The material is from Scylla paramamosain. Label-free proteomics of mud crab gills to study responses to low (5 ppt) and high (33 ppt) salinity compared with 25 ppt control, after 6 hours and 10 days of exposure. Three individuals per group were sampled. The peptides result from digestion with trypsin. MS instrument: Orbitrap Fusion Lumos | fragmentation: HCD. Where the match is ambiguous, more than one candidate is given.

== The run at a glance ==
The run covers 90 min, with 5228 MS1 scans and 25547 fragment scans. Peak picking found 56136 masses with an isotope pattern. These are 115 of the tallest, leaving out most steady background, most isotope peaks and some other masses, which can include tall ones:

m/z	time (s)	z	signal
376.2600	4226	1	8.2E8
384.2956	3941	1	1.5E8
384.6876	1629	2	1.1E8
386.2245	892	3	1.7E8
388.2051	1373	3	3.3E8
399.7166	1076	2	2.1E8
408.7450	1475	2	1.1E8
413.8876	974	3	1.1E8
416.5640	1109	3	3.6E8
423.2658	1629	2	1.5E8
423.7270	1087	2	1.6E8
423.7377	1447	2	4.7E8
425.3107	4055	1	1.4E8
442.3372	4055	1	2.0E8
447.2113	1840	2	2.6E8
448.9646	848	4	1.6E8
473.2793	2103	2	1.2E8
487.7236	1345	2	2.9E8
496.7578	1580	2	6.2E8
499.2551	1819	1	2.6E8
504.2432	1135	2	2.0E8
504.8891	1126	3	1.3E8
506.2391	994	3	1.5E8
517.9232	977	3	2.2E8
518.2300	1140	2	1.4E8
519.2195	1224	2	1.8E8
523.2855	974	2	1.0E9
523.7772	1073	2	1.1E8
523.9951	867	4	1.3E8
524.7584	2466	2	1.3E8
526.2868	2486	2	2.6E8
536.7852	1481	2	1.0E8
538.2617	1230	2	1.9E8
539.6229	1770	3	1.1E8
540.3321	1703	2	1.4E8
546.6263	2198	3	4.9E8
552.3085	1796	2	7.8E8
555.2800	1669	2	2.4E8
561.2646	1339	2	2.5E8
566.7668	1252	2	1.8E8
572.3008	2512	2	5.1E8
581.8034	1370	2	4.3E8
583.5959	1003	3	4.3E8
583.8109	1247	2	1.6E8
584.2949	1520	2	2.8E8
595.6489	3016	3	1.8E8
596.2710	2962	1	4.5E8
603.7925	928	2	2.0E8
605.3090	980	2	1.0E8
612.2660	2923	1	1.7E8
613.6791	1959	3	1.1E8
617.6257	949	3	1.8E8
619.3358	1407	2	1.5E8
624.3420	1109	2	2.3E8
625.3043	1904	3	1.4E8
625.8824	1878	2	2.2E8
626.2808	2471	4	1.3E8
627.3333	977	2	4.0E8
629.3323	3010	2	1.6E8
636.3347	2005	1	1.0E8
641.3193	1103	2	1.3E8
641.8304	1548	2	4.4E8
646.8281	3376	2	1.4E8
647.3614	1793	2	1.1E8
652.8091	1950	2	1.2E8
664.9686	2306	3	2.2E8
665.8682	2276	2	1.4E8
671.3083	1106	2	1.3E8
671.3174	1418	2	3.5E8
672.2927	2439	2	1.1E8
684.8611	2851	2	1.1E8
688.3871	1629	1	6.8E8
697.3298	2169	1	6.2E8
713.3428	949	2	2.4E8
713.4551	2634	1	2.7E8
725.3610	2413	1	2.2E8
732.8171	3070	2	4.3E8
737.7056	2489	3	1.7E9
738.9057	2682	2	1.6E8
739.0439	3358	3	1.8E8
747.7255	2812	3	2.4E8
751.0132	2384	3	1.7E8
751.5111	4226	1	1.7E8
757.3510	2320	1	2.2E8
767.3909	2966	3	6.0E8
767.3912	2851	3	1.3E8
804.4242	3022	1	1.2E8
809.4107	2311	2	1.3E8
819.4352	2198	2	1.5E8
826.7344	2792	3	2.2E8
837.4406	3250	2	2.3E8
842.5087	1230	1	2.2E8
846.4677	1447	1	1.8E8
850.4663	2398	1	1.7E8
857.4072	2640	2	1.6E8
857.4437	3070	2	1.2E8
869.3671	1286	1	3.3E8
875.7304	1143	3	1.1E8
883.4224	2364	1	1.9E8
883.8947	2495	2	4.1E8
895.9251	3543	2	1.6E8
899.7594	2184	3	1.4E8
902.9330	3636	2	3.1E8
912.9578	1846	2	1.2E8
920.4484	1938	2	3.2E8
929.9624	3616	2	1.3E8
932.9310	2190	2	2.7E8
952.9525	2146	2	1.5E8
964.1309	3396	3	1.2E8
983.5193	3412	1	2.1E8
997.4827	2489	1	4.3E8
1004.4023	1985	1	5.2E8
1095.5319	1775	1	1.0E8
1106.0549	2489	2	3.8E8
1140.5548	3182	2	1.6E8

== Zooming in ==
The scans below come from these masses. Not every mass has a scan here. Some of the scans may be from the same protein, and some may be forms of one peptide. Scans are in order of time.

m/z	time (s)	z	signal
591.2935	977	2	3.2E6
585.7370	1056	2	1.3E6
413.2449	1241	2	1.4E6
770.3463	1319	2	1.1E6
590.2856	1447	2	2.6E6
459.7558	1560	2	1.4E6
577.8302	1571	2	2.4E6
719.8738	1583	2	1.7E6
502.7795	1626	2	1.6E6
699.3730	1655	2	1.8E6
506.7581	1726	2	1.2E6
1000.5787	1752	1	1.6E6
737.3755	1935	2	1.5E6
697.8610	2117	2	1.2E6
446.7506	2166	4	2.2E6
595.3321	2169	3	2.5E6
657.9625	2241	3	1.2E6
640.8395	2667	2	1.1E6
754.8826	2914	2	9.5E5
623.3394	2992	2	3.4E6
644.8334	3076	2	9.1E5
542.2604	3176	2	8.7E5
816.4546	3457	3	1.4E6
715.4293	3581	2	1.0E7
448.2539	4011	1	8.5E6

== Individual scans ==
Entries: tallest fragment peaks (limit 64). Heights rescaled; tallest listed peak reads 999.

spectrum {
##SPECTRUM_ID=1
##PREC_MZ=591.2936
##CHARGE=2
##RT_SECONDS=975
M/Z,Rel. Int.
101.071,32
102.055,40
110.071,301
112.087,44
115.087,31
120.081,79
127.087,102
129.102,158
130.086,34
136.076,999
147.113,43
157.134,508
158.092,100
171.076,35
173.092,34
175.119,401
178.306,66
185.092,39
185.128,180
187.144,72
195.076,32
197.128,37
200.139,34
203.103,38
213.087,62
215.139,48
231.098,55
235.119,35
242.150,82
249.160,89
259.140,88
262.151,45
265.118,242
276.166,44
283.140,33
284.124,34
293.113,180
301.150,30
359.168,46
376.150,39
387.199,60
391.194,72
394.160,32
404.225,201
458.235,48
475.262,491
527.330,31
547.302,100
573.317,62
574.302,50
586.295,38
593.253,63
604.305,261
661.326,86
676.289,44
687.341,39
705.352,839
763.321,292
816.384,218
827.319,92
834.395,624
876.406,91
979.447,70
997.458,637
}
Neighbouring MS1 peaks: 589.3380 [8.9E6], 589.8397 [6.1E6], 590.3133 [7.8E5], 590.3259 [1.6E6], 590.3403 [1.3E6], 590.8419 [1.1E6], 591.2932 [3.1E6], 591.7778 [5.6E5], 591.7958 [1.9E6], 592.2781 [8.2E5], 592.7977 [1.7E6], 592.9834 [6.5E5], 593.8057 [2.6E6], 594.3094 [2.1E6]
Explained peaks: y1+ +R at 175.119 | y2+ +T at 276.166 | y4+ +GA at 404.225 | y5+ +A at 475.262 | y6+ +E at 604.305 | y7+ +T at 705.352 | y8+ +E at 834.395 | y9+ +Y at 997.458 | b2+ +AL at 185.128 | y1-NH3+ at 158.092 | y2-NH3+ at 259.140 | y4-NH3+ at 387.199 | y5-NH3+ at 458.235 | y6-H2O+ at 586.295 | y7-H2O+ at 687.341 | y8-H2O+ at 816.384 | y9-H2O+ at 979.447 | a2+ at 157.134 | internal AT at 173.092 | internal ET-CO at 203.103 | internal ET-H2O at 213.087 | internal ET at 231.098 | internal YE-CO at 265.118 | internal YE at 293.113 | internal AGAT at 301.150 | internal YET-H2O at 376.150 | internal YET at 394.160 | imm E at 102.055 | imm R-NH3 at 112.087 | imm Y at 136.076
Putative IDs:
* ALYETEAGATR - 99%
Protein: VWFD domain-containing protein (O3P69_005901, A0AAW0U7J7)

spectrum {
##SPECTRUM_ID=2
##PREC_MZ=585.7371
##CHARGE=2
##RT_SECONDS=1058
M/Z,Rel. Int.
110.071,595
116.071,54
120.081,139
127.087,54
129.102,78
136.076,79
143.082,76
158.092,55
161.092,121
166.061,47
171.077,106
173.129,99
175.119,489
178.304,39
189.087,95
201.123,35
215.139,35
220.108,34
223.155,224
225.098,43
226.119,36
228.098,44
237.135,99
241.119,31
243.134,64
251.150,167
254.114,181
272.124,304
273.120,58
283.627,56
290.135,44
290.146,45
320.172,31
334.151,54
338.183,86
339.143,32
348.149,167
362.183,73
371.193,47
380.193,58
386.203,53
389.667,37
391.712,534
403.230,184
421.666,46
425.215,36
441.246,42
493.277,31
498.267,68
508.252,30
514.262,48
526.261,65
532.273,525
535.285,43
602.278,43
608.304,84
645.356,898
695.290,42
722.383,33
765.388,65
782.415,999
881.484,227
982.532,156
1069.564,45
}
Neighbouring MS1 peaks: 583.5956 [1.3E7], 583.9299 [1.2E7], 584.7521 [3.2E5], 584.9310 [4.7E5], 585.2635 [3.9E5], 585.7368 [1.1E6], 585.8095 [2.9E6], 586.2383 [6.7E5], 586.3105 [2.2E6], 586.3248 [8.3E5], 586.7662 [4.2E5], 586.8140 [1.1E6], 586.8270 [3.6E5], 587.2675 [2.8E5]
Explained peaks: no assignments
Putative IDs: not identified

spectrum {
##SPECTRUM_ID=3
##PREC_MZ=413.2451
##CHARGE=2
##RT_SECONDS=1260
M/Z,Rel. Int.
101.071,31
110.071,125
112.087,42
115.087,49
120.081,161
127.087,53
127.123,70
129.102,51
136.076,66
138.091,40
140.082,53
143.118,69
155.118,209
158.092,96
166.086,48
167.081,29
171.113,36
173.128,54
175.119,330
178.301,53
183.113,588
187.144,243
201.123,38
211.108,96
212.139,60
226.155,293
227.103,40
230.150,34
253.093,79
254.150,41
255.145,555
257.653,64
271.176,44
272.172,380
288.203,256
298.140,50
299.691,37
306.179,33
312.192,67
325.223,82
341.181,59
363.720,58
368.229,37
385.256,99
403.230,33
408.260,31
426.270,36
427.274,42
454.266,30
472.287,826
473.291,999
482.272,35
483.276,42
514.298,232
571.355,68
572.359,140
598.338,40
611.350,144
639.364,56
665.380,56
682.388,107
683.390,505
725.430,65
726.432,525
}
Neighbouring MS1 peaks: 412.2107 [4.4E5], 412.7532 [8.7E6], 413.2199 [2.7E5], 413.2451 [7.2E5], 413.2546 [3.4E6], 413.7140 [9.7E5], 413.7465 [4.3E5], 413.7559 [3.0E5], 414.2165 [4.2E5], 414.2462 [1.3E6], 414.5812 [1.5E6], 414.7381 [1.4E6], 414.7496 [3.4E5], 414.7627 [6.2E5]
Explained peaks: y1+ +R at 175.119 | y2+ +L at 288.203 | y4+ +PE at 514.298 | y4++ at 257.653 | y5+ +P at 611.350 | y5++ at 306.179 | b3+ +TLP at 312.192 | y1-NH3+ at 158.092 | y2-NH3+ at 271.176 | a2+ at 187.144 | imm R-NH3 at 112.087
Putative IDs:
* TLPPELR - 90%
Protein: VWFD domain-containing protein (O3P69_005901, A0AAW0U7J7)

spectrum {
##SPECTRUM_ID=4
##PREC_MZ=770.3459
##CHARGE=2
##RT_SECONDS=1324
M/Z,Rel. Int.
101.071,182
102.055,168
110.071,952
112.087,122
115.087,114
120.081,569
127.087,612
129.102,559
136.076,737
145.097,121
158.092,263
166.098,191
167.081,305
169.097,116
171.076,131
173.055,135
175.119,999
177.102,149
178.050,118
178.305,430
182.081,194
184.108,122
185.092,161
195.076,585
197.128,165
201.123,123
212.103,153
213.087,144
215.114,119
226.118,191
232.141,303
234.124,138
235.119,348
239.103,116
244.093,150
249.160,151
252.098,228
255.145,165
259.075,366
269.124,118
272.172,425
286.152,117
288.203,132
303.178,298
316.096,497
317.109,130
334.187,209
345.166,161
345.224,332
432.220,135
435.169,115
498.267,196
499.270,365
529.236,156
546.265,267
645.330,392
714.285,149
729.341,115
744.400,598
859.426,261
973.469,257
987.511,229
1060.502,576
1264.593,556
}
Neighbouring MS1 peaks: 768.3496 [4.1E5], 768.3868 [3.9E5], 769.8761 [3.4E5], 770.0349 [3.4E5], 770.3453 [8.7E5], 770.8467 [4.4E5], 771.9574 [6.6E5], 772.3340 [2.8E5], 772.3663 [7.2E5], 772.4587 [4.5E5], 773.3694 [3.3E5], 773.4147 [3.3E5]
Explained peaks: y1+ +R at 175.119 | y2+ +G at 232.141 | y3+ +A at 303.178 | y4+ +E at 432.220 | y5+ +N at 546.265 | y6+ +V at 645.330 | y7+ +V at 744.400 | y8+ +D at 859.426 | y9+ +N at 973.469 | y10+ +S at 1060.502 | y12+ +GF at 1264.593 | y1-NH3+ at 158.092 | y2-NH3+ at 215.114 | y3-NH3+ at 286.152 | y5-NH3+ at 529.236 | b2-CH4SO+ at 212.103 | b2-NH3+ at 259.075 | b3-CH4SO+ at 269.124 | b3-NH3+ at 316.096 | a1+ at 101.071 | internal SND at 317.109 | imm E at 102.055 | imm R-NH3 at 112.087 | imm F at 120.081
Putative IDs:
* QM(+15.99)GFSNDVVNEAGR - 99%
Protein: Peroxinectin (O3P69_020046, A0AAW0TJH4)

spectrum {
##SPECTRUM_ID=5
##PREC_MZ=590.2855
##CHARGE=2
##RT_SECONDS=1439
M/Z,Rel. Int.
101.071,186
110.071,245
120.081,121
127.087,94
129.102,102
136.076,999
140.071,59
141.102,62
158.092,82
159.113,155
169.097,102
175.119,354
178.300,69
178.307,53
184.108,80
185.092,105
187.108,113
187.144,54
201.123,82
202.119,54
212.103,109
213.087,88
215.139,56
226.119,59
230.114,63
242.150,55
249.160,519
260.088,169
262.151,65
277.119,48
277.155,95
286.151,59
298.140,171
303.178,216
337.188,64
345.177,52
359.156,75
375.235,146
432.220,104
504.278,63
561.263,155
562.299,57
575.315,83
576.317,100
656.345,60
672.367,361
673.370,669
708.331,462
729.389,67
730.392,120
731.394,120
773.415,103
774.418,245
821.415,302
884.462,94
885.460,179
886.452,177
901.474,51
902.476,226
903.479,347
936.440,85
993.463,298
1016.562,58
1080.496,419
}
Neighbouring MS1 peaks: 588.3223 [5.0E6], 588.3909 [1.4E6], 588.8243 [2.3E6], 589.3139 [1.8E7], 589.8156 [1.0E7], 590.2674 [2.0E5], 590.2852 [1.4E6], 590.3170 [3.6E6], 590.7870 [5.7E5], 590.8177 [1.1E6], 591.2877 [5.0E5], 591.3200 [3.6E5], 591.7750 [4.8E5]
Explained peaks: y1+ +R at 175.119 | y2+ +Q at 303.178 | y3+ +E at 432.220 | y4+ +E at 561.263 | y5+ +F at 708.331 | y6+ +I at 821.415 | y7+ +D at 936.440 | y8+ +G at 993.463 | y9+ +S at 1080.496 | b2+ +VS at 187.108 | b4+ +GD at 359.156 | y1-NH3+ at 158.092 | y2-NH3+ at 286.151 | b2-H2O+ at 169.097 | b3-H2O+ at 226.119 | a2+ at 159.113 | internal SGD at 260.088 | imm Q at 101.071 | imm F at 120.081
Putative IDs:
* VSGDIFEEQR - 99%
Protein: VWFD domain-containing protein (O3P69_005901, A0AAW0U7J7)

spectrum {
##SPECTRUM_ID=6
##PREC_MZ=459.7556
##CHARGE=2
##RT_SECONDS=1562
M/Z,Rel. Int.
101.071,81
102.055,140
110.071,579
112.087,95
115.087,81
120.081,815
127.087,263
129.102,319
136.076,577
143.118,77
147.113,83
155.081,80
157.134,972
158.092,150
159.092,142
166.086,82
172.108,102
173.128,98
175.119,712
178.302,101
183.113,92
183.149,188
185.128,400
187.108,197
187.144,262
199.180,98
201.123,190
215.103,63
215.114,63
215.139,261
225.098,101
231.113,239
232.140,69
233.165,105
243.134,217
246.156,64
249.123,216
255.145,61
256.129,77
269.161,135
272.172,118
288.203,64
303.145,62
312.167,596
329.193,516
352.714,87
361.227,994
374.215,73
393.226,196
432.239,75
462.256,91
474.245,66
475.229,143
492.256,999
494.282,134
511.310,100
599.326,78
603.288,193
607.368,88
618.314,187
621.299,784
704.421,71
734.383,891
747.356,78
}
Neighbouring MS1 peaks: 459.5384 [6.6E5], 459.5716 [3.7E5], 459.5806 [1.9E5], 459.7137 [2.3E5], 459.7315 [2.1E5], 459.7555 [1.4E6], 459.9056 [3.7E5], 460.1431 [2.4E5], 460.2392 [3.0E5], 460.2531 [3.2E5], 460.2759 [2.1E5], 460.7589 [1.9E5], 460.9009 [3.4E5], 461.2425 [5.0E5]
Explained peaks: y1+ +R at 175.119 | y2+ +G at 232.140 | y3+ +P at 329.193 | y4+ +Y at 492.256 | y5+ +E at 621.299 | y6+ +L at 734.383 | b2+ +AL at 185.128 | y1-NH3+ at 158.092 | y2-NH3+ at 215.114 | y3-NH3+ at 312.167 | y4-H2O+ at 474.245 | y4-NH3+ at 475.229 | y5-H2O+ at 603.288 | a2+ at 157.134 | internal PG-CO at 127.087 | internal PG at 155.081 | internal LE-CO at 215.139 | internal LE at 243.134 | imm E at 102.055 | imm R-NH3 at 112.087 | imm Y at 136.076
Putative IDs:
* ALLEYPGR - 99%
Protein: VWFD domain-containing protein (O3P69_005901, A0AAW0U7J7)

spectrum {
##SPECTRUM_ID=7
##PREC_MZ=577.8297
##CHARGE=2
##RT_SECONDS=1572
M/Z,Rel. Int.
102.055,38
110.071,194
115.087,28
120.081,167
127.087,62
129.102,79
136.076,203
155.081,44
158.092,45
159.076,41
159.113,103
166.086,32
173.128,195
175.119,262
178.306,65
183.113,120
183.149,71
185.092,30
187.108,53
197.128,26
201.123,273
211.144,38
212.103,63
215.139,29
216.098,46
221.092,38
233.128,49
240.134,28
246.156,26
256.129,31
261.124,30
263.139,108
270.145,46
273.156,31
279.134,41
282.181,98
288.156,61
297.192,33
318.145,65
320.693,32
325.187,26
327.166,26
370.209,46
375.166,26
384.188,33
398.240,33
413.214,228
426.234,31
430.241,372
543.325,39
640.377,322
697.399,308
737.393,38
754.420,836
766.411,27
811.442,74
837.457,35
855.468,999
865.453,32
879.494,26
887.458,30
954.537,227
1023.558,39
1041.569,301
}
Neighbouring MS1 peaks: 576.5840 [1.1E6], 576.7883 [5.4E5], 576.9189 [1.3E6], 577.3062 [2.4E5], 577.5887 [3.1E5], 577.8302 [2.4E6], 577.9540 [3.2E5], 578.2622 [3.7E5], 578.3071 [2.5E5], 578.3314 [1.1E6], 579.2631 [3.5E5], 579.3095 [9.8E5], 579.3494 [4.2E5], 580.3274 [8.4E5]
Explained peaks: y1+ +R at 175.119 | y2+ +A at 246.156 | y4+ +PS at 430.241 | y5+ +L at 543.325 | y6+ +P at 640.377 | y6++ at 320.693 | y7+ +G at 697.399 | y8+ +G at 754.420 | y9+ +T at 855.468 | y10+ +V at 954.537 | y11+ +S at 1041.569 | b2+ +IS at 201.123 | y1-NH3+ at 158.092 | y4-NH3+ at 413.214 | y8-NH3+ at 737.393 | y9-H2O+ at 837.457 | y11-H2O+ at 1023.558 | b2-H2O+ at 183.113 | b3-H2O+ at 282.181 | a2+ at 173.128 | internal GP-CO at 127.087 | internal GP at 155.081 | internal TG at 159.076 | internal SV-CO at 159.113 | internal PL-CO at 183.149 | internal PS at 185.092 | internal SV at 187.108 | internal PL at 211.144 | internal GGP at 212.103 | internal TGG at 216.098 | internal PSA at 256.129 | internal SVT-H2O at 270.145 | internal SVT at 288.156 | internal GGPL at 325.187
Putative IDs:
* ISVTGGPLPSAR - 99%
Protein: Peroxinectin (O3P69_020046, A0AAW0TJH4)

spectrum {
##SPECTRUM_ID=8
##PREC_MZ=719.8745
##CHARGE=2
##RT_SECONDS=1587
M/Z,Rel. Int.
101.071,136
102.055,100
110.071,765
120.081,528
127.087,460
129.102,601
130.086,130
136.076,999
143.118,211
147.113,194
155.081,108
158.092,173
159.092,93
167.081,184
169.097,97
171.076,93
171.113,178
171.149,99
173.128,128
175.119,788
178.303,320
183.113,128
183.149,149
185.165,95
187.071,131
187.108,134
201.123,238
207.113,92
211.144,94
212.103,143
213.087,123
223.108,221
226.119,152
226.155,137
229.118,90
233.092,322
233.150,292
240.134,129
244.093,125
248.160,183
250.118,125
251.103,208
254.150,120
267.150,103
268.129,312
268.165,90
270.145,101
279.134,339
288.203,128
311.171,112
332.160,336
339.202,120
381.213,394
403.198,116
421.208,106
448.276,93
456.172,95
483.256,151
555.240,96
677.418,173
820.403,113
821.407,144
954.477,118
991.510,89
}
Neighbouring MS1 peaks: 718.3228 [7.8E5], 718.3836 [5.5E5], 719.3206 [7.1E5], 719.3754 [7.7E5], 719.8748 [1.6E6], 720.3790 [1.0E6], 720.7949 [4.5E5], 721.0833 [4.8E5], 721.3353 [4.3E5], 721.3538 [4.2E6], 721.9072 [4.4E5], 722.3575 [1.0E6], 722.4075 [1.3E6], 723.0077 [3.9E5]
Explained peaks: y1+ +K at 147.113 | y2+ +T at 248.160 | y4+ +TV at 448.276 | y8+ at 820.403 | b2+ +YS at 251.103 | y1-H2O+ at 129.102 | y1-NH3+ at 130.086 | b2-H2O+ at 233.092 | b3-H2O+ at 332.160 | a2+ at 223.108 | internal GGE at 244.093 | imm E at 102.055 | imm Y at 136.076
Putative IDs:
* YSVVAVGGEETVTK - 85%
* another sequence or form - 15%
Protein: VWFD domain-containing protein (O3P69_005901, A0AAW0U7J7)

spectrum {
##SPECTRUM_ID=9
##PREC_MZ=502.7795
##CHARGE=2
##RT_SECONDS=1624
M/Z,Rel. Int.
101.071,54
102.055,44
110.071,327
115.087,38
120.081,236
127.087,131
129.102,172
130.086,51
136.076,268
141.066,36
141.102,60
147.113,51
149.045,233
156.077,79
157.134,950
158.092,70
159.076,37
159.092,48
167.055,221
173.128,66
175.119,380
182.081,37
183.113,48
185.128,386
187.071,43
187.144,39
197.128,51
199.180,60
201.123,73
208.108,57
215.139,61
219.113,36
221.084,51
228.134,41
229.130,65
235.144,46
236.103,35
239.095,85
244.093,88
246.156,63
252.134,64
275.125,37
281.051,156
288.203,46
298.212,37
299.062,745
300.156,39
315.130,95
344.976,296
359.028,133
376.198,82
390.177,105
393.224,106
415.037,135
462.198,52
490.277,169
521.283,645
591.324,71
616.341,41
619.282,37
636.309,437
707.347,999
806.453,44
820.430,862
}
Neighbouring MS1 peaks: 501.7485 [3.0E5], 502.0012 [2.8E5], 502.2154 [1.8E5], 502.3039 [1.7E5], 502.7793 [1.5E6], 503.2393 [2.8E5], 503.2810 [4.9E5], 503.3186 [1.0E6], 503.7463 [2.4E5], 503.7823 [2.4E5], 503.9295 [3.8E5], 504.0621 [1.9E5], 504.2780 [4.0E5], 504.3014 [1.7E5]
Explained peaks: y1+ +R at 175.119 | y2+ +A at 246.156 | y3+ +F at 393.224 | y4+ +Q at 521.283 | y5+ +D at 636.309 | y6+ +A at 707.347 | y7+ +I at 820.430 | b2+ +AI at 185.128 | b3+ +I at 298.212 | y1-NH3+ at 158.092 | y2-NH3+ at 229.130 | y3-NH3+ at 376.198 | y5-NH3+ at 619.282 | a2+ at 157.134 | internal AD-CO at 159.076 | internal AD at 187.071 | internal FA at 219.113 | internal DQ at 244.093 | internal IAD at 300.156 | internal ADQ at 315.130 | internal ADQF at 462.198 | imm Q at 101.071 | imm F at 120.081
Putative IDs:
* AIIADQFAR - 99%
Protein: Peroxinectin (O3P69_020046, A0AAW0TJH4)

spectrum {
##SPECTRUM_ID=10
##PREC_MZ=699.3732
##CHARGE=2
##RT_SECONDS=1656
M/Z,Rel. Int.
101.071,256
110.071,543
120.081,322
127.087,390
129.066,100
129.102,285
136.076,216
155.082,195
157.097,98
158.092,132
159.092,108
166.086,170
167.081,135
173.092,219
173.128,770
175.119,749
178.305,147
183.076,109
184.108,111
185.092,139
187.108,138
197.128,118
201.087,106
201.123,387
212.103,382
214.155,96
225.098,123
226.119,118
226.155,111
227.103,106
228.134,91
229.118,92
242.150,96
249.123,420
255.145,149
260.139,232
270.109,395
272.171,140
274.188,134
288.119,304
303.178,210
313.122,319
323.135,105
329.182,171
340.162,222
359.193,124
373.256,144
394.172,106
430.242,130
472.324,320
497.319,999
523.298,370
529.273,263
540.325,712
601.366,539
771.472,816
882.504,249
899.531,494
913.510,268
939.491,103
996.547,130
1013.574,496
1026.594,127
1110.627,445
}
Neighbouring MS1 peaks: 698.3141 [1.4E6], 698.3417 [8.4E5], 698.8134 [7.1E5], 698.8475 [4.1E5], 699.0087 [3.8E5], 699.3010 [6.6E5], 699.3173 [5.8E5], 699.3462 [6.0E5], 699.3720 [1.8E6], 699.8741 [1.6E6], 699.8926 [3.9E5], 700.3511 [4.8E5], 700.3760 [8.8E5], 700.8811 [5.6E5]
Explained peaks: y1+ +R at 175.119 | y2+ +V at 274.188 | y3+ +V at 373.256 | y4+ +V at 472.324 | y5+ +E at 601.366 | y7+ +AV at 771.472 | y8+ +Q at 899.531 | y9+ +N at 1013.574 | y10+ +P at 1110.627 | b2+ +EA at 201.087 | b3+ +S at 288.119 | y1-NH3+ at 158.092 | y8-NH3+ at 882.504 | y9-NH3+ at 996.547 | b2-H2O+ at 183.076 | b3-H2O+ at 270.109 | a2+ at 173.092 | internal PNQ at 340.162 | imm Q at 101.071
Putative IDs:
* EASPNQAVEVVVR - 99%
Protein: VWFD domain-containing protein (O3P69_005901, A0AAW0U7J7)

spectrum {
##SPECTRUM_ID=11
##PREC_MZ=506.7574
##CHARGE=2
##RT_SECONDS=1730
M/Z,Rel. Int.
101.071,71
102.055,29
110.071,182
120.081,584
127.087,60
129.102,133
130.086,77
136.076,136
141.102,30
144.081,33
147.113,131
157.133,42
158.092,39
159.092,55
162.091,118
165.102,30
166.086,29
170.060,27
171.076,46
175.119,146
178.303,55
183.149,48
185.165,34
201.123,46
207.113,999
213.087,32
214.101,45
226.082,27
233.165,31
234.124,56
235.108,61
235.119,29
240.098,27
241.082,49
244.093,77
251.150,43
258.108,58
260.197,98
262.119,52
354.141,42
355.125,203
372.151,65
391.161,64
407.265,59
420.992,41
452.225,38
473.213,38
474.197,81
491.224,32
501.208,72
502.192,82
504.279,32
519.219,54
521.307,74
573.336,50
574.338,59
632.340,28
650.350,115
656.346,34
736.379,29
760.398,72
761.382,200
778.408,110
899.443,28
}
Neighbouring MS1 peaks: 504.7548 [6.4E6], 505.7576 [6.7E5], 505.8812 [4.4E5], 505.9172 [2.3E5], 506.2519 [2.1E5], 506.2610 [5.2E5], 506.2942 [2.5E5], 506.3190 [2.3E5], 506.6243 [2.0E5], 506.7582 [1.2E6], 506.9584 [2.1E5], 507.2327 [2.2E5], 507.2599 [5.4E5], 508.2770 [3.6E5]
Explained peaks: y1+ +K at 147.113 | y2+ +L at 260.197 | y3+ +F at 407.265 | y4+ +N at 521.307 | y5+ +E at 650.350 | y6+ +Q at 778.408 | b2+ +SF at 235.108 | y1-H2O+ at 129.102 | y1-NH3+ at 130.086 | y4-NH3+ at 504.279 | y5-H2O+ at 632.340 | y6-H2O+ at 760.398 | y6-NH3+ at 761.382 | b4-H2O+ at 474.197 | a2+ at 207.113 | internal EN-H2O at 226.082 | internal NF-CO at 234.124 | internal QE-H2O at 240.098 | internal EN at 244.093 | internal QE at 258.108 | internal NF at 262.119 | internal QEN-H2O at 354.141 | internal QEN at 372.151 | internal ENF at 391.161 | internal FQEN at 519.219 | imm Q at 101.071 | imm E at 102.055 | imm F at 120.081
Putative IDs:
* SFQENFLK - 99%
Protein: VWFD domain-containing protein (O3P69_005901, A0AAW0U7J7)

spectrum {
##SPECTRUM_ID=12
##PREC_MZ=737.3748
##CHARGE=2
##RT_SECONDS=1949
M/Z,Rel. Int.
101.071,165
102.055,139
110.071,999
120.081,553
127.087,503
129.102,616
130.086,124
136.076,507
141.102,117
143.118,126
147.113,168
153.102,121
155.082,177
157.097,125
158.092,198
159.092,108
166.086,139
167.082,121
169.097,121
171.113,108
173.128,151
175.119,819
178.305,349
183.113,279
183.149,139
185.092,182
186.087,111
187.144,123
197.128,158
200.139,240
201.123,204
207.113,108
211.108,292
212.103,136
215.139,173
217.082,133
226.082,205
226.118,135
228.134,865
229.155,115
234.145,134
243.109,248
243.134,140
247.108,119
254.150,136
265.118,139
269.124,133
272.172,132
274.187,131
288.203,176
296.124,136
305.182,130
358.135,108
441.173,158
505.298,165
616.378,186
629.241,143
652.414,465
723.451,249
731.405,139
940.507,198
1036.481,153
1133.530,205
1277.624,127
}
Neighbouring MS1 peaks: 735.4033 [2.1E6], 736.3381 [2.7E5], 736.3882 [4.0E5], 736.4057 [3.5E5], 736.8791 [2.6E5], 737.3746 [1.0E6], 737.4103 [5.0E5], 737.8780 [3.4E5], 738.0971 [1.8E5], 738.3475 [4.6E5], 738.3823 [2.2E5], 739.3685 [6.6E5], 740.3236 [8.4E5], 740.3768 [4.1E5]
Explained peaks: y1+ +R at 175.119 | y6+ at 616.378 | y7+ +D at 731.405 | y12+ at 1277.624 | b2+ +VP at 197.128 | b3+ +G at 254.150 | y1-NH3+ at 158.092 | imm F at 120.081
Putative IDs:
* VPGNNNFDVSLAAR - 90%
Protein: VWFD domain-containing protein (O3P69_005901, A0AAW0U7J7)

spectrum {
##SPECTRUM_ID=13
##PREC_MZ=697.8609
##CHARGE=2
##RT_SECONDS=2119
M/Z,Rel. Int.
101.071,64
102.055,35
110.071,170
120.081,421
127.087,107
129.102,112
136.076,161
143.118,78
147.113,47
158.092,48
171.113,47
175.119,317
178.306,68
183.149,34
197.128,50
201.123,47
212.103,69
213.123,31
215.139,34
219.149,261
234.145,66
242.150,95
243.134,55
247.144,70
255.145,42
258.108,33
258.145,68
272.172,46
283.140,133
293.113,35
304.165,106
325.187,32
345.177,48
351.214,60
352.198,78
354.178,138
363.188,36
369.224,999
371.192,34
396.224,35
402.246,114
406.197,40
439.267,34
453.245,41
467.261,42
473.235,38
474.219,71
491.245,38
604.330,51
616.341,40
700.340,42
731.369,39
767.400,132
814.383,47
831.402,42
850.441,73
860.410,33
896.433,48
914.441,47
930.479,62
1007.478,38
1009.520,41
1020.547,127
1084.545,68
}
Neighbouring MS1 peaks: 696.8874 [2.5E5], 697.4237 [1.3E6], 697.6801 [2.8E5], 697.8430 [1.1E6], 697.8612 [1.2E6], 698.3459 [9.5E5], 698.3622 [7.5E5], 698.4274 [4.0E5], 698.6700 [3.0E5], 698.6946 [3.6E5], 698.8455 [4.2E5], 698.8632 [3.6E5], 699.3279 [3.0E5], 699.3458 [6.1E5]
Explained peaks: y1+ +K at 147.113 | y2+ +S at 234.145 | y3+ +E at 363.188 | y4+ +Q at 491.245 | y5+ +L at 604.330 | y6+ +Y at 767.400 | y7+ +E at 896.433 | y8+ +L at 1009.520 | b3+ +SGL at 258.145 | y1-H2O+ at 129.102 | y3-H2O+ at 345.177 | y4-H2O+ at 473.235 | y4-NH3+ at 474.219 | imm Q at 101.071 | imm E at 102.055 | imm Y at 136.076
Putative IDs:
* SGLQLEYLQESK - 90%
Protein: VWFD domain-containing protein (O3P69_005901, A0AAW0U7J7)

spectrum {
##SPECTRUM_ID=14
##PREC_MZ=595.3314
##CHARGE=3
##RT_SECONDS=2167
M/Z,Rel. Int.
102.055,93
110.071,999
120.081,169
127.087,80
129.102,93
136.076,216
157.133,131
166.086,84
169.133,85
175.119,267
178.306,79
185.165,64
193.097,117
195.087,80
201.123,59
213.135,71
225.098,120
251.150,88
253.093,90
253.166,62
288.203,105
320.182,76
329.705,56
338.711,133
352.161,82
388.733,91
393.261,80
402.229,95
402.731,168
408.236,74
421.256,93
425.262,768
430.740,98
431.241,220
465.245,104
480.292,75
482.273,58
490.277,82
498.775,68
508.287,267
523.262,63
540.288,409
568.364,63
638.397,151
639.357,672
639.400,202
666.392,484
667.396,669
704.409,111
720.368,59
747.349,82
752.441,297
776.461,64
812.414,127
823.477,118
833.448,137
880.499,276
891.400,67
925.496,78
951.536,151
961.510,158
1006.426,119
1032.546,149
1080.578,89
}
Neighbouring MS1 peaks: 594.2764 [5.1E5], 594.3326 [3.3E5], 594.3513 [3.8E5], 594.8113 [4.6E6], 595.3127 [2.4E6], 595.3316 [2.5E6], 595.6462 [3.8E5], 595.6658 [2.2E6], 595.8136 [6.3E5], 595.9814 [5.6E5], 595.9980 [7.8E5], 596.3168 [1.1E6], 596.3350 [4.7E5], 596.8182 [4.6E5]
Explained peaks: y1+ +R at 175.119 | y2+ +L at 288.203 | y3+ +H at 425.262 | y3++ at 213.135 | y4+ +D at 540.288 | y5+ +V at 639.357 | y5++ at 320.182 | y6+ +I at 752.441 | y7+ +A at 823.477 | y8+ +G at 880.499 | y9+ +A at 951.536 | y10+ +E at 1080.578 | b4+ at 421.256 | b5+ +S at 508.287 | b7+ +PV at 704.409 | b8+ +E at 833.448 | b10+ +AG at 961.510 | b11+ +A at 1032.546 | y3-NH3+ at 408.236 | y4-NH3+ at 523.262 | b5-H2O+ at 490.277 | a4+ at 393.261 | a5+ at 480.292 | internal HS at 225.098 | internal LH at 251.150 | internal DH at 253.093 | internal VDH at 352.161 | internal IVDH at 465.245 | imm E at 102.055 | imm H at 110.071
Putative IDs:
* LGLHSPVEAGAIVDHLR - 99%
Protein: VWFD domain-containing protein (O3P69_005901, A0AAW0U7J7)

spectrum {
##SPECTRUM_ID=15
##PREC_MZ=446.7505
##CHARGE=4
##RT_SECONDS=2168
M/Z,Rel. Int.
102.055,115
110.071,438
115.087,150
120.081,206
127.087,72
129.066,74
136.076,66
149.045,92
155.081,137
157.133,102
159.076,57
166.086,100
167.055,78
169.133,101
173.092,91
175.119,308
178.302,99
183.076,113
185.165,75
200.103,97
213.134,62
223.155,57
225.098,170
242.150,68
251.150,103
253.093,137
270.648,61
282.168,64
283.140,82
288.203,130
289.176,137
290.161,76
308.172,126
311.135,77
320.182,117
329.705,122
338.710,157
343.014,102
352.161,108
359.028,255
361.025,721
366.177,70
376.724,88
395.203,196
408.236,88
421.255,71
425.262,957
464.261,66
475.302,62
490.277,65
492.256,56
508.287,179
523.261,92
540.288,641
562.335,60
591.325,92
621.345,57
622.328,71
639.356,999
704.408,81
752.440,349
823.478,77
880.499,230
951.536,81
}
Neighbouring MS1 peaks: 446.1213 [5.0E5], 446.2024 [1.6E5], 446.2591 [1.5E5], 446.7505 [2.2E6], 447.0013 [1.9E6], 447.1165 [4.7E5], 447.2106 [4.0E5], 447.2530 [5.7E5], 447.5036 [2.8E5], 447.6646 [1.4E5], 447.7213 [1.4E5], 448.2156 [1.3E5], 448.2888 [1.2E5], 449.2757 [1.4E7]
The same neutral mass as scan 14, in a different charge state and at about the same time. The peaks in common include that scan's y3++, y4+, y5+, y5++, y6+, y7+, y8+ and y9+.
Explained peaks: y1+ +R at 175.119 | y2+ +L at 288.203 | y3+ +H at 425.262 | y3++ at 213.134 | y4+ +D at 540.288 | y4++ at 270.648 | y5+ +V at 639.356 | y5++ at 320.182 | y6+ +I at 752.440 | y6++ at 376.724 | y7+ +A at 823.478 | y8+ +G at 880.499 | y9+ +A at 951.536 | b4+ at 421.255 | b5+ +S at 508.287 | b7+ +PV at 704.408 | y3-NH3+ at 408.236 | y4-NH3+ at 523.261 | y5-H2O+ at 621.345 | y5-NH3+ at 622.328 | b5-H2O+ at 490.277 | internal AG at 129.066 | internal AGA at 200.103 | internal LH-CO at 223.155 | internal HS at 225.098 | internal GAI at 242.150 | internal LH at 251.150 | internal DH at 253.093 | internal GLH at 308.172 | internal VDH at 352.161 | internal DHL at 366.177 | internal GLHS at 395.203 | imm E at 102.055 | imm H at 110.071
Putative IDs:
* LGLHSPVEAGAIVDHLR - 98%
Protein: VWFD domain-containing protein (O3P69_005901, A0AAW0U7J7)

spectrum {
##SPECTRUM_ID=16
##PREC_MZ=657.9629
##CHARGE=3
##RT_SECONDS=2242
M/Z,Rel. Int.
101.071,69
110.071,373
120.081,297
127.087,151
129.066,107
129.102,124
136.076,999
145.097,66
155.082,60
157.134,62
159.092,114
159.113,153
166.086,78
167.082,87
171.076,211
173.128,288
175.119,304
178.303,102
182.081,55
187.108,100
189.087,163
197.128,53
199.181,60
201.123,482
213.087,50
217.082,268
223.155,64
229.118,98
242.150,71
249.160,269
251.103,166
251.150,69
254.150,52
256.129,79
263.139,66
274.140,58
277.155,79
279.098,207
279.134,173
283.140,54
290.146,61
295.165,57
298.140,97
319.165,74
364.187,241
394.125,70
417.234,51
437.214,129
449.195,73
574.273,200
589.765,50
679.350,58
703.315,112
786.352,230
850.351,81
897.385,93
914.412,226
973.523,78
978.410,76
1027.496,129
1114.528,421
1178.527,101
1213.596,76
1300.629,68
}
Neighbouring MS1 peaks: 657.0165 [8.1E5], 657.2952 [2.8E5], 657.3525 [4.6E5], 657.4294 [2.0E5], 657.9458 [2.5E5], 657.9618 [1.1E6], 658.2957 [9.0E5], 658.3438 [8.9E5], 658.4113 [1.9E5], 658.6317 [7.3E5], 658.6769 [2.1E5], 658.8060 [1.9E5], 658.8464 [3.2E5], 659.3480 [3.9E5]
Explained peaks: y1+ +R at 175.119 | y2+ +D at 290.146 | y3+ +F at 437.214 | y4+ +H at 574.273 | y5+ +E at 703.315 | y6+ +M(+15.99) at 850.351 | y7+ +Q at 978.410 | y9+ +SL at 1178.527 | y9++ at 589.765 | b2+ +TD at 217.082 | y6-CH4SO+ at 786.352 | y7-CH4SO+ at 914.412 | y8-CH4SO+ at 1027.496 | y9-CH4SO+ at 1114.528 | y10-CH4SO+ at 1213.596 | y11-CH4SO+ at 1300.629 | a2+ at 189.087 | internal SVS-H2O at 256.129 | internal SVS at 274.140 | internal DYD at 394.125 | imm Q at 101.071 | imm H at 110.071 | imm F at 120.081 | imm Y at 136.076
Putative IDs:
* TDYDLSVSLQM(+15.99)EHFDR - 99%
Protein: VWFD domain-containing protein (O3P69_005901, A0AAW0U7J7)

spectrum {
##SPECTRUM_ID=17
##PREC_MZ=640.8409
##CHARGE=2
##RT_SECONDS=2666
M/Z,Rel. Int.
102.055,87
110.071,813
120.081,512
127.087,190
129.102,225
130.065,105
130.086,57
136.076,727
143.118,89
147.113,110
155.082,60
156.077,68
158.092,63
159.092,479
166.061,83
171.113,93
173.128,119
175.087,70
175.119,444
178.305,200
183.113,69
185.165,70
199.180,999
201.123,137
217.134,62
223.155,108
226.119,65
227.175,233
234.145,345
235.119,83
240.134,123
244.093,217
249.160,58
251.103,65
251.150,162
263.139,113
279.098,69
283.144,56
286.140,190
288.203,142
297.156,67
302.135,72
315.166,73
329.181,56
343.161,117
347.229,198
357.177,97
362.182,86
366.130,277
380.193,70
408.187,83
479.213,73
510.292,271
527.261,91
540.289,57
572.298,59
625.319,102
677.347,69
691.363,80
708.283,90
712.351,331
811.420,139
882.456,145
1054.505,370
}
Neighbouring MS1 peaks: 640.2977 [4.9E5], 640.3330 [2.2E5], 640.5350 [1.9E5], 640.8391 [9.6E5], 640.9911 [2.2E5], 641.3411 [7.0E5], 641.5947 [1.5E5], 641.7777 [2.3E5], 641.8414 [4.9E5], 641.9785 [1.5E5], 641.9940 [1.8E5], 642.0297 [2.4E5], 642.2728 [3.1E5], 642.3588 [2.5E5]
Explained peaks: y1+ +K at 147.113 | y2+ +S at 234.145 | y3+ +L at 347.229 | y4+ +Y at 510.292 | y5+ +D at 625.319 | y6+ +S at 712.351 | y7+ +V at 811.420 | y8+ +A at 882.456 | y10+ +GD at 1054.505 | b2+ +LL at 227.175 | y1-H2O+ at 129.102 | y1-NH3+ at 130.086 | a2+ at 199.180 | internal GDA at 244.093 | internal LGD at 286.140 | internal VSD at 302.135 | internal GDAV at 343.161 | internal LGDA at 357.177 | internal SDY at 366.130 | internal SDYL at 479.213 | imm Y at 136.076
Putative IDs:
* LLGDAVSDYLSK - 99%
Protein: VWFD domain-containing protein (O3P69_005901, A0AAW0U7J7)

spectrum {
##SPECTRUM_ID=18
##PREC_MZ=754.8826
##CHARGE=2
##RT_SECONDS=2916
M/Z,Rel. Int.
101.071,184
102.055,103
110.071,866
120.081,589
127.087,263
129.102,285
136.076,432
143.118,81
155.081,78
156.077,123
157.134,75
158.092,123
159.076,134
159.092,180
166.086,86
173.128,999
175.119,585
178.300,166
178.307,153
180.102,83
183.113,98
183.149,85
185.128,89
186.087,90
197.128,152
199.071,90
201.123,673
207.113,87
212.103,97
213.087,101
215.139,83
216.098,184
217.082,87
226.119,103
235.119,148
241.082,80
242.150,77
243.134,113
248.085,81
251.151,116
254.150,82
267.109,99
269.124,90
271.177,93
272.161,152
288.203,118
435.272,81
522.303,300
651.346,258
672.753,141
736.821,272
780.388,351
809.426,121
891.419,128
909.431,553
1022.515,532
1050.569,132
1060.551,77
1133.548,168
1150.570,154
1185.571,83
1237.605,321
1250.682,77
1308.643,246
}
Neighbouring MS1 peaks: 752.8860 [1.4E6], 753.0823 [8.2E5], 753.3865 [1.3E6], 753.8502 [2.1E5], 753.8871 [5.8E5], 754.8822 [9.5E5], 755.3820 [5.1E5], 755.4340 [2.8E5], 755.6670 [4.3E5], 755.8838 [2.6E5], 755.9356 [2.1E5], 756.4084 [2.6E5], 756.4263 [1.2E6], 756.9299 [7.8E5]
Explained peaks: y1+ +R at 175.119 | y2+ +L at 288.203 | y3+ +F at 435.272 | y4+ +S at 522.303 | y5+ +E at 651.346 | y6+ +E at 780.388 | y7+ +E at 909.431 | y8+ +L at 1022.515 | y9+ +Q at 1150.570 | y10+ +S at 1237.605 | y11+ +A at 1308.643 | b2+ +SL at 201.123 | b3+ +A at 272.161 | y1-NH3+ at 158.092 | y2-NH3+ at 271.177 | y7-H2O+ at 891.419 | y9-NH3+ at 1133.548 | b2-H2O+ at 183.113 | b3-H2O+ at 254.150 | a2+ at 173.128 | internal LA-CO at 157.134 | internal AS at 159.076 | internal LA at 185.128 | internal ES-H2O at 199.071 | internal LE-CO at 215.139 | internal SQ at 216.098 | internal ES at 217.082 | internal QL at 242.150 | internal LE at 243.134 | imm Q at 101.071 | imm E at 102.055 | imm F at 120.081
Putative IDs:
* SLASQLEEESFLR - 99%
Protein: VWFD domain-containing protein (O3P69_005901, A0AAW0U7J7)

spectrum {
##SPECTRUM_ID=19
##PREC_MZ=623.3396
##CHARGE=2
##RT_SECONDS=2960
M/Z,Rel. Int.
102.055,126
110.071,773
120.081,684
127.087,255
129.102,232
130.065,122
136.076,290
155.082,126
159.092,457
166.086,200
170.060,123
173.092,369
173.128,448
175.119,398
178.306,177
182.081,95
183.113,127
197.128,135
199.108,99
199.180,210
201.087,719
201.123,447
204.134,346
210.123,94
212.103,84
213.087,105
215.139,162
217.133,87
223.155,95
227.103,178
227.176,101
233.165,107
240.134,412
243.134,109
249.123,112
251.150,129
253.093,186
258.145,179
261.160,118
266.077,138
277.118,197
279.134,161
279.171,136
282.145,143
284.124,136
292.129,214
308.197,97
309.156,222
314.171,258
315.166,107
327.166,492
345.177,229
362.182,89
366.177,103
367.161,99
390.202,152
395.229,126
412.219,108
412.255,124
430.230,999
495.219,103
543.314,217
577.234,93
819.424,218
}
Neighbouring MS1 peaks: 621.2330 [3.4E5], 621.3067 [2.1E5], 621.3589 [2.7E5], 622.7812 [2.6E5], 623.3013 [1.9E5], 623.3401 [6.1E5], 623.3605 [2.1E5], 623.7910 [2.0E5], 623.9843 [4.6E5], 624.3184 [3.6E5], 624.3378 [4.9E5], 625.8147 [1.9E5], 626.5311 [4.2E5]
Explained peaks: y2+ +GK at 204.134 | y4+ +PE at 430.230 | y5+ +L at 543.314 | y7+ +FE at 819.424 | b2+ +AE at 201.087 | b3+ +L at 314.171 | y1-H2O+ at 129.102 | y3-H2O+ at 315.166 | y4-H2O+ at 412.219 | a2+ at 173.092 | internal PEG at 284.124 | internal LFE at 390.202 | imm E at 102.055 | imm F at 120.081
Putative IDs:
* AELLFELPEGK - 99%
Protein: VWFD domain-containing protein (O3P69_005901, A0AAW0U7J7)

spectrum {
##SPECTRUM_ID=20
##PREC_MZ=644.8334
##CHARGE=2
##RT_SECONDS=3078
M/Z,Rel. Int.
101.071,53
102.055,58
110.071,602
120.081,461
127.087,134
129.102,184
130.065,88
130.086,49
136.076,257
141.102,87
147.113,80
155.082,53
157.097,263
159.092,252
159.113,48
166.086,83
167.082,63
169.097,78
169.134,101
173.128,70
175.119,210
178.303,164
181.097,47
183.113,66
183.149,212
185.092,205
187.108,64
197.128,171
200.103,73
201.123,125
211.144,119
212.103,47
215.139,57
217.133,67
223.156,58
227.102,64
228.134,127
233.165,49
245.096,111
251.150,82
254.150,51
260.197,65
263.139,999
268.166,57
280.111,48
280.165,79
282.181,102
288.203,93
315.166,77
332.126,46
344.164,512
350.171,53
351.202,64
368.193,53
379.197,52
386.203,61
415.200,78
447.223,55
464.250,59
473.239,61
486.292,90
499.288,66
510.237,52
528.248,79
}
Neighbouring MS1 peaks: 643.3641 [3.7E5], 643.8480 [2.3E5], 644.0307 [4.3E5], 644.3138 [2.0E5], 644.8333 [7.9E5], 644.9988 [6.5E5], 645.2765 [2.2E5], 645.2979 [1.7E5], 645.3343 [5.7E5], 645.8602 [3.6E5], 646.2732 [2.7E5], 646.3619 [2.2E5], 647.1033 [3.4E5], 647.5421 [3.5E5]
Explained peaks: y1+ +F at 166.086 | y2+ +P at 263.139 | y3+ +S at 350.171 | y4+ +P at 447.223 | b2+ +LS at 201.123 | b5+ +VQA at 499.288 | b2-H2O+ at 183.113 | b3-H2O+ at 282.181 | a2+ at 173.128 | internal APV at 268.166 | internal SVQ at 315.166 | internal M(+15.99)PS at 332.126 | internal PVM(+15.99) at 344.164 | internal SVQA at 386.203 | internal APVM(+15.99) at 415.200 | internal PVM(+15.99)PS at 528.248 | imm Q at 101.071 | imm F at 120.081
Putative IDs:
* LSVQAPVM(+15.99)PSPF - 85%
* LSVQAP(+15.99)VMPSPF - 10%
The doubt is over which residue is modified.
Protein: VWFD domain-containing protein (O3P69_005901, A0AAW0U7J7)

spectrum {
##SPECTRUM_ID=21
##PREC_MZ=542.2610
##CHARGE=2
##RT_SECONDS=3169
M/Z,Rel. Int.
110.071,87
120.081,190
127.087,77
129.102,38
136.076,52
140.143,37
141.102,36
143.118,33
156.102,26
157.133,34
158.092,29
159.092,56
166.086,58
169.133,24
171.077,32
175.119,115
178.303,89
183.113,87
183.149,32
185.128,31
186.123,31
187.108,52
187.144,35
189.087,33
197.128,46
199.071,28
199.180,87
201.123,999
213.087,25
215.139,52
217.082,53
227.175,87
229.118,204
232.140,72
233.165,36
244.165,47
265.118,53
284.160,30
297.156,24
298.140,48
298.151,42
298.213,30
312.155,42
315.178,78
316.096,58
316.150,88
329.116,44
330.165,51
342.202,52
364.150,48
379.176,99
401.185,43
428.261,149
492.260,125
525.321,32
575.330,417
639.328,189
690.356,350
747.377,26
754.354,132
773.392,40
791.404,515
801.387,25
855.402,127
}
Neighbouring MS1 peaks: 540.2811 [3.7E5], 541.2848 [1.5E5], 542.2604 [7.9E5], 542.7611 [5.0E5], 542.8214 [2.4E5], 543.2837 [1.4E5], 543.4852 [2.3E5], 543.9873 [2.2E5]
Explained peaks: y1+ +R at 175.119 | y2+ +G at 232.140 | y3+ +M(+15.99) at 379.176 | y4+ +L at 492.260 | y5+ +F at 639.328 | y6+ +D at 754.354 | y7+ +T at 855.402 | b2+ +DL at 229.118 | b3+ +T at 330.165 | y1-NH3+ at 158.092 | y3-CH4SO+ at 315.178 | y4-CH4SO+ at 428.261 | y5-CH4SO+ at 575.330 | y6-CH4SO+ at 690.356 | y7-CH4SO+ at 791.404 | b3-H2O+ at 312.155 | a2+ at 201.123 | internal TDF at 364.150 | imm F at 120.081
Putative IDs:
* DLTDFLM(+15.99)GR - 99%
Protein: VWFD domain-containing protein (O3P69_005901, A0AAW0U7J7)

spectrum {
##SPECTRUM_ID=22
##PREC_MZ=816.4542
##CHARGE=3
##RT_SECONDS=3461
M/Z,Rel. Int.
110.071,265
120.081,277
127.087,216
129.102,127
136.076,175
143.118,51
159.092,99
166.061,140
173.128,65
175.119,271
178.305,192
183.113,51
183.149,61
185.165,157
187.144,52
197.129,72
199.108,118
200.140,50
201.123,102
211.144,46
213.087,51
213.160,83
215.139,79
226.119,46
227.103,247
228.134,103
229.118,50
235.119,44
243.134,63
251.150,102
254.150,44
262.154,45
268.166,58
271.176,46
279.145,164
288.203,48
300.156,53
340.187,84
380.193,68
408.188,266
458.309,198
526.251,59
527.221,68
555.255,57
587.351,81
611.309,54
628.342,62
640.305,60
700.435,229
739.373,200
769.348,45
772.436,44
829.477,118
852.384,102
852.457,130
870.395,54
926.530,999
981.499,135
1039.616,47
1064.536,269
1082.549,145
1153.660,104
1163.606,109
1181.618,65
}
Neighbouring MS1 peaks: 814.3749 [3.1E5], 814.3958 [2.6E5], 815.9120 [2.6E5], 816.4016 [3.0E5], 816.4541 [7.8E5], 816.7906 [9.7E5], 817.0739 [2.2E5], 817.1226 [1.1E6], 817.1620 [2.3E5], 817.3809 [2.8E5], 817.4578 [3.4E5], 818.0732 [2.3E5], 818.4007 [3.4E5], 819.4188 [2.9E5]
Explained peaks: y1+ +R at 175.119 | y2+ +L at 288.203 | y4+ +GI at 458.309 | y5+ +E at 587.351 | y6+ +I at 700.435 | y7+ +E at 829.477 | y8+ +P at 926.530 | y9+ +I at 1039.616 | y10+ +N at 1153.660 | b2+ +VL at 213.160 | b6+ at 611.309 | b7+ +Q at 739.373 | b8+ +I at 852.457 | b9+ +E at 981.499 | b10+ +T at 1082.549 | b11+ +V at 1181.618 | y2-NH3+ at 271.176 | b10-H2O+ at 1064.536 | b11-H2O+ at 1163.606 | a2+ at 185.165 | internal LS-CO at 173.128 | internal LS-H2O at 183.113 | internal IP-CO at 183.149 | internal PE-CO at 199.108 | internal LN-CO at 200.140 | internal LS at 201.123 | internal IP at 211.144 | internal IE-CO at 215.139 | internal PE at 227.103 | internal LN at 228.134 | internal IE at 243.134 | internal IEG at 300.156 | internal IPE at 340.187 | internal PEIEG at 526.251 | imm H at 110.071
Putative IDs:
* VLSSSHQIETVLNIPEIEGILR - 99%
Protein: VWFD domain-containing protein (O3P69_005901, A0AAW0U7J7)

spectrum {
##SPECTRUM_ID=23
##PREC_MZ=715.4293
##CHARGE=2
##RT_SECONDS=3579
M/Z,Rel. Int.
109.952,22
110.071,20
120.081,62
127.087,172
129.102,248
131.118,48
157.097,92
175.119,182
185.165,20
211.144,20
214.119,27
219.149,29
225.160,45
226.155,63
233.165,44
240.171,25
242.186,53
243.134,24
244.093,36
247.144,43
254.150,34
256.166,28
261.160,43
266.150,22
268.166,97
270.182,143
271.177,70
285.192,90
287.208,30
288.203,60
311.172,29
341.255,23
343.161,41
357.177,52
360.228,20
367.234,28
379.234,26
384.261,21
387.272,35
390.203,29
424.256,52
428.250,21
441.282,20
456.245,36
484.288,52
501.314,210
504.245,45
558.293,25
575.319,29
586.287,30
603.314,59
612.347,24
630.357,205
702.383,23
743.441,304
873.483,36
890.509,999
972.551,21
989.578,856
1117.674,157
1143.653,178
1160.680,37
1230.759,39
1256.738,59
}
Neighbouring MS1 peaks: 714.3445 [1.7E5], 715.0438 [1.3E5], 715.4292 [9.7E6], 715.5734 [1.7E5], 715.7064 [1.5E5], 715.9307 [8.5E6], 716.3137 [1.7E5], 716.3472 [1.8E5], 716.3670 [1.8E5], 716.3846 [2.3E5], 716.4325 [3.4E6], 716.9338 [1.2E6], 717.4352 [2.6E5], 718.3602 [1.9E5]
Explained peaks: y1+ +R at 175.119 | y2+ +I at 288.203 | y3+ +V at 387.272 | y4+ +N at 501.314 | y5+ +E at 630.357 | y6+ +L at 743.441 | y7+ +F at 890.509 | y8+ +V at 989.578 | y9+ +K(+43.01) at 1160.680 | b2+ +GV at 157.097 | b3+ +L at 270.182 | b4+ +K(+43.01) at 441.282 | y2-NH3+ at 271.177 | y4-NH3+ at 484.288 | y5-H2O+ at 612.347 | y7-NH3+ at 873.483 | y8-NH3+ at 972.551 | y9-NH3+ at 1143.653 | y10-NH3+ at 1256.738 | b4-NH3+ at 424.256 | a2+ at 129.102 | a3+ at 242.186 | internal NV at 214.119 | internal VF-CO at 219.149 | internal FL-CO at 233.165 | internal LE at 243.134 | internal EN at 244.093 | internal VF at 247.144 | internal FL at 261.160 | internal LK(+43.01) at 285.192 | internal ENV at 343.161 | internal LEN at 357.177 | internal VFL at 360.228 | internal VLK(+43.01) at 384.261 | internal FLE at 390.203 | internal LENV at 456.245 | internal FLEN at 504.245 | imm F at 120.081
Putative IDs:
* GVLK(+43.01)VFLENVIR - 90%
Protein: Histone H4 (O3P69_016236, A0AAW0S9L5)

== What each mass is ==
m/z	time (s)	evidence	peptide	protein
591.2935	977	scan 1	ALYETEAGATR	VWFD domain-containing protein (A0AAW0U7J7)
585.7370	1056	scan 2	unassigned	-
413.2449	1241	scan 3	TLPPELR	VWFD domain-containing protein (A0AAW0U7J7)
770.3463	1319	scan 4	QM(+15.99)GFSNDVVNEAGR	Peroxinectin (A0AAW0TJH4)
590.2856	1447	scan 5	VSGDIFEEQR	VWFD domain-containing protein (A0AAW0U7J7)
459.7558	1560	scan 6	ALLEYPGR	VWFD domain-containing protein (A0AAW0U7J7)
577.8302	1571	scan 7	ISVTGGPLPSAR	Peroxinectin (A0AAW0TJH4)
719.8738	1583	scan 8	YSVVAVGGEETVTK	VWFD domain-containing protein (A0AAW0U7J7)
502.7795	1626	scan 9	AIIADQFAR	Peroxinectin (A0AAW0TJH4)
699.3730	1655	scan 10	EASPNQAVEVVVR	VWFD domain-containing protein (A0AAW0U7J7)
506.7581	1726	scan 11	SFQENFLK	VWFD domain-containing protein (A0AAW0U7J7)
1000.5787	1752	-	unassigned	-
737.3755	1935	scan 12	VPGNNNFDVSLAAR	VWFD domain-containing protein (A0AAW0U7J7)
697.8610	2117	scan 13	SGLQLEYLQESK	VWFD domain-containing protein (A0AAW0U7J7)
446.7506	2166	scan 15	LGLHSPVEAGAIVDHLR	VWFD domain-containing protein (A0AAW0U7J7)
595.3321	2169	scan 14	LGLHSPVEAGAIVDHLR	VWFD domain-containing protein (A0AAW0U7J7)
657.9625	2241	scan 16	TDYDLSVSLQM(+15.99)EHFDR	VWFD domain-containing protein (A0AAW0U7J7)
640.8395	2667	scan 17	LLGDAVSDYLSK	VWFD domain-containing protein (A0AAW0U7J7)
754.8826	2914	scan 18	SLASQLEEESFLR	VWFD domain-containing protein (A0AAW0U7J7)
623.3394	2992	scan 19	AELLFELPEGK	VWFD domain-containing protein (A0AAW0U7J7)
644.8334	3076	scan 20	LSVQAPVM(+15.99)PSPF (site uncertain)	VWFD domain-containing protein (A0AAW0U7J7)
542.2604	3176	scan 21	DLTDFLM(+15.99)GR	VWFD domain-containing protein (A0AAW0U7J7)
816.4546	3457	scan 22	VLSSSHQIETVLNIPEIEGILR	VWFD domain-containing protein (A0AAW0U7J7)
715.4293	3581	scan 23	GVLK(+43.01)VFLENVIR	Histone H4 (A0AAW0S9L5)
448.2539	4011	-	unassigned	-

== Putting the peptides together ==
- Scans 1, 3, 5, 6, 8, 10, 11, 12, 13, 14, 15, 16, 17, 18, 19, 20, 21 and 22: 17 peptides of VWFD domain-containing protein (O3P69_005901, A0AAW0U7J7). These scans cover residues 106-112, 634-645, 1006-1018, 1269-1280, 2184-2196, 2220-2230, 2459-2480, 2866-2879, 3095-3103, 3880-3895, 3977-3986, 4070-4077, 4601-4617, 5065-5076, 5193-5203, 5472-5485 and 5711-5718 of its 5729 residues.
- Scans 4, 7 and 9: 3 peptides of Peroxinectin (O3P69_020046, A0AAW0TJH4). These scans cover residues 196-209, 350-361 and 780-788 of its 871 residues.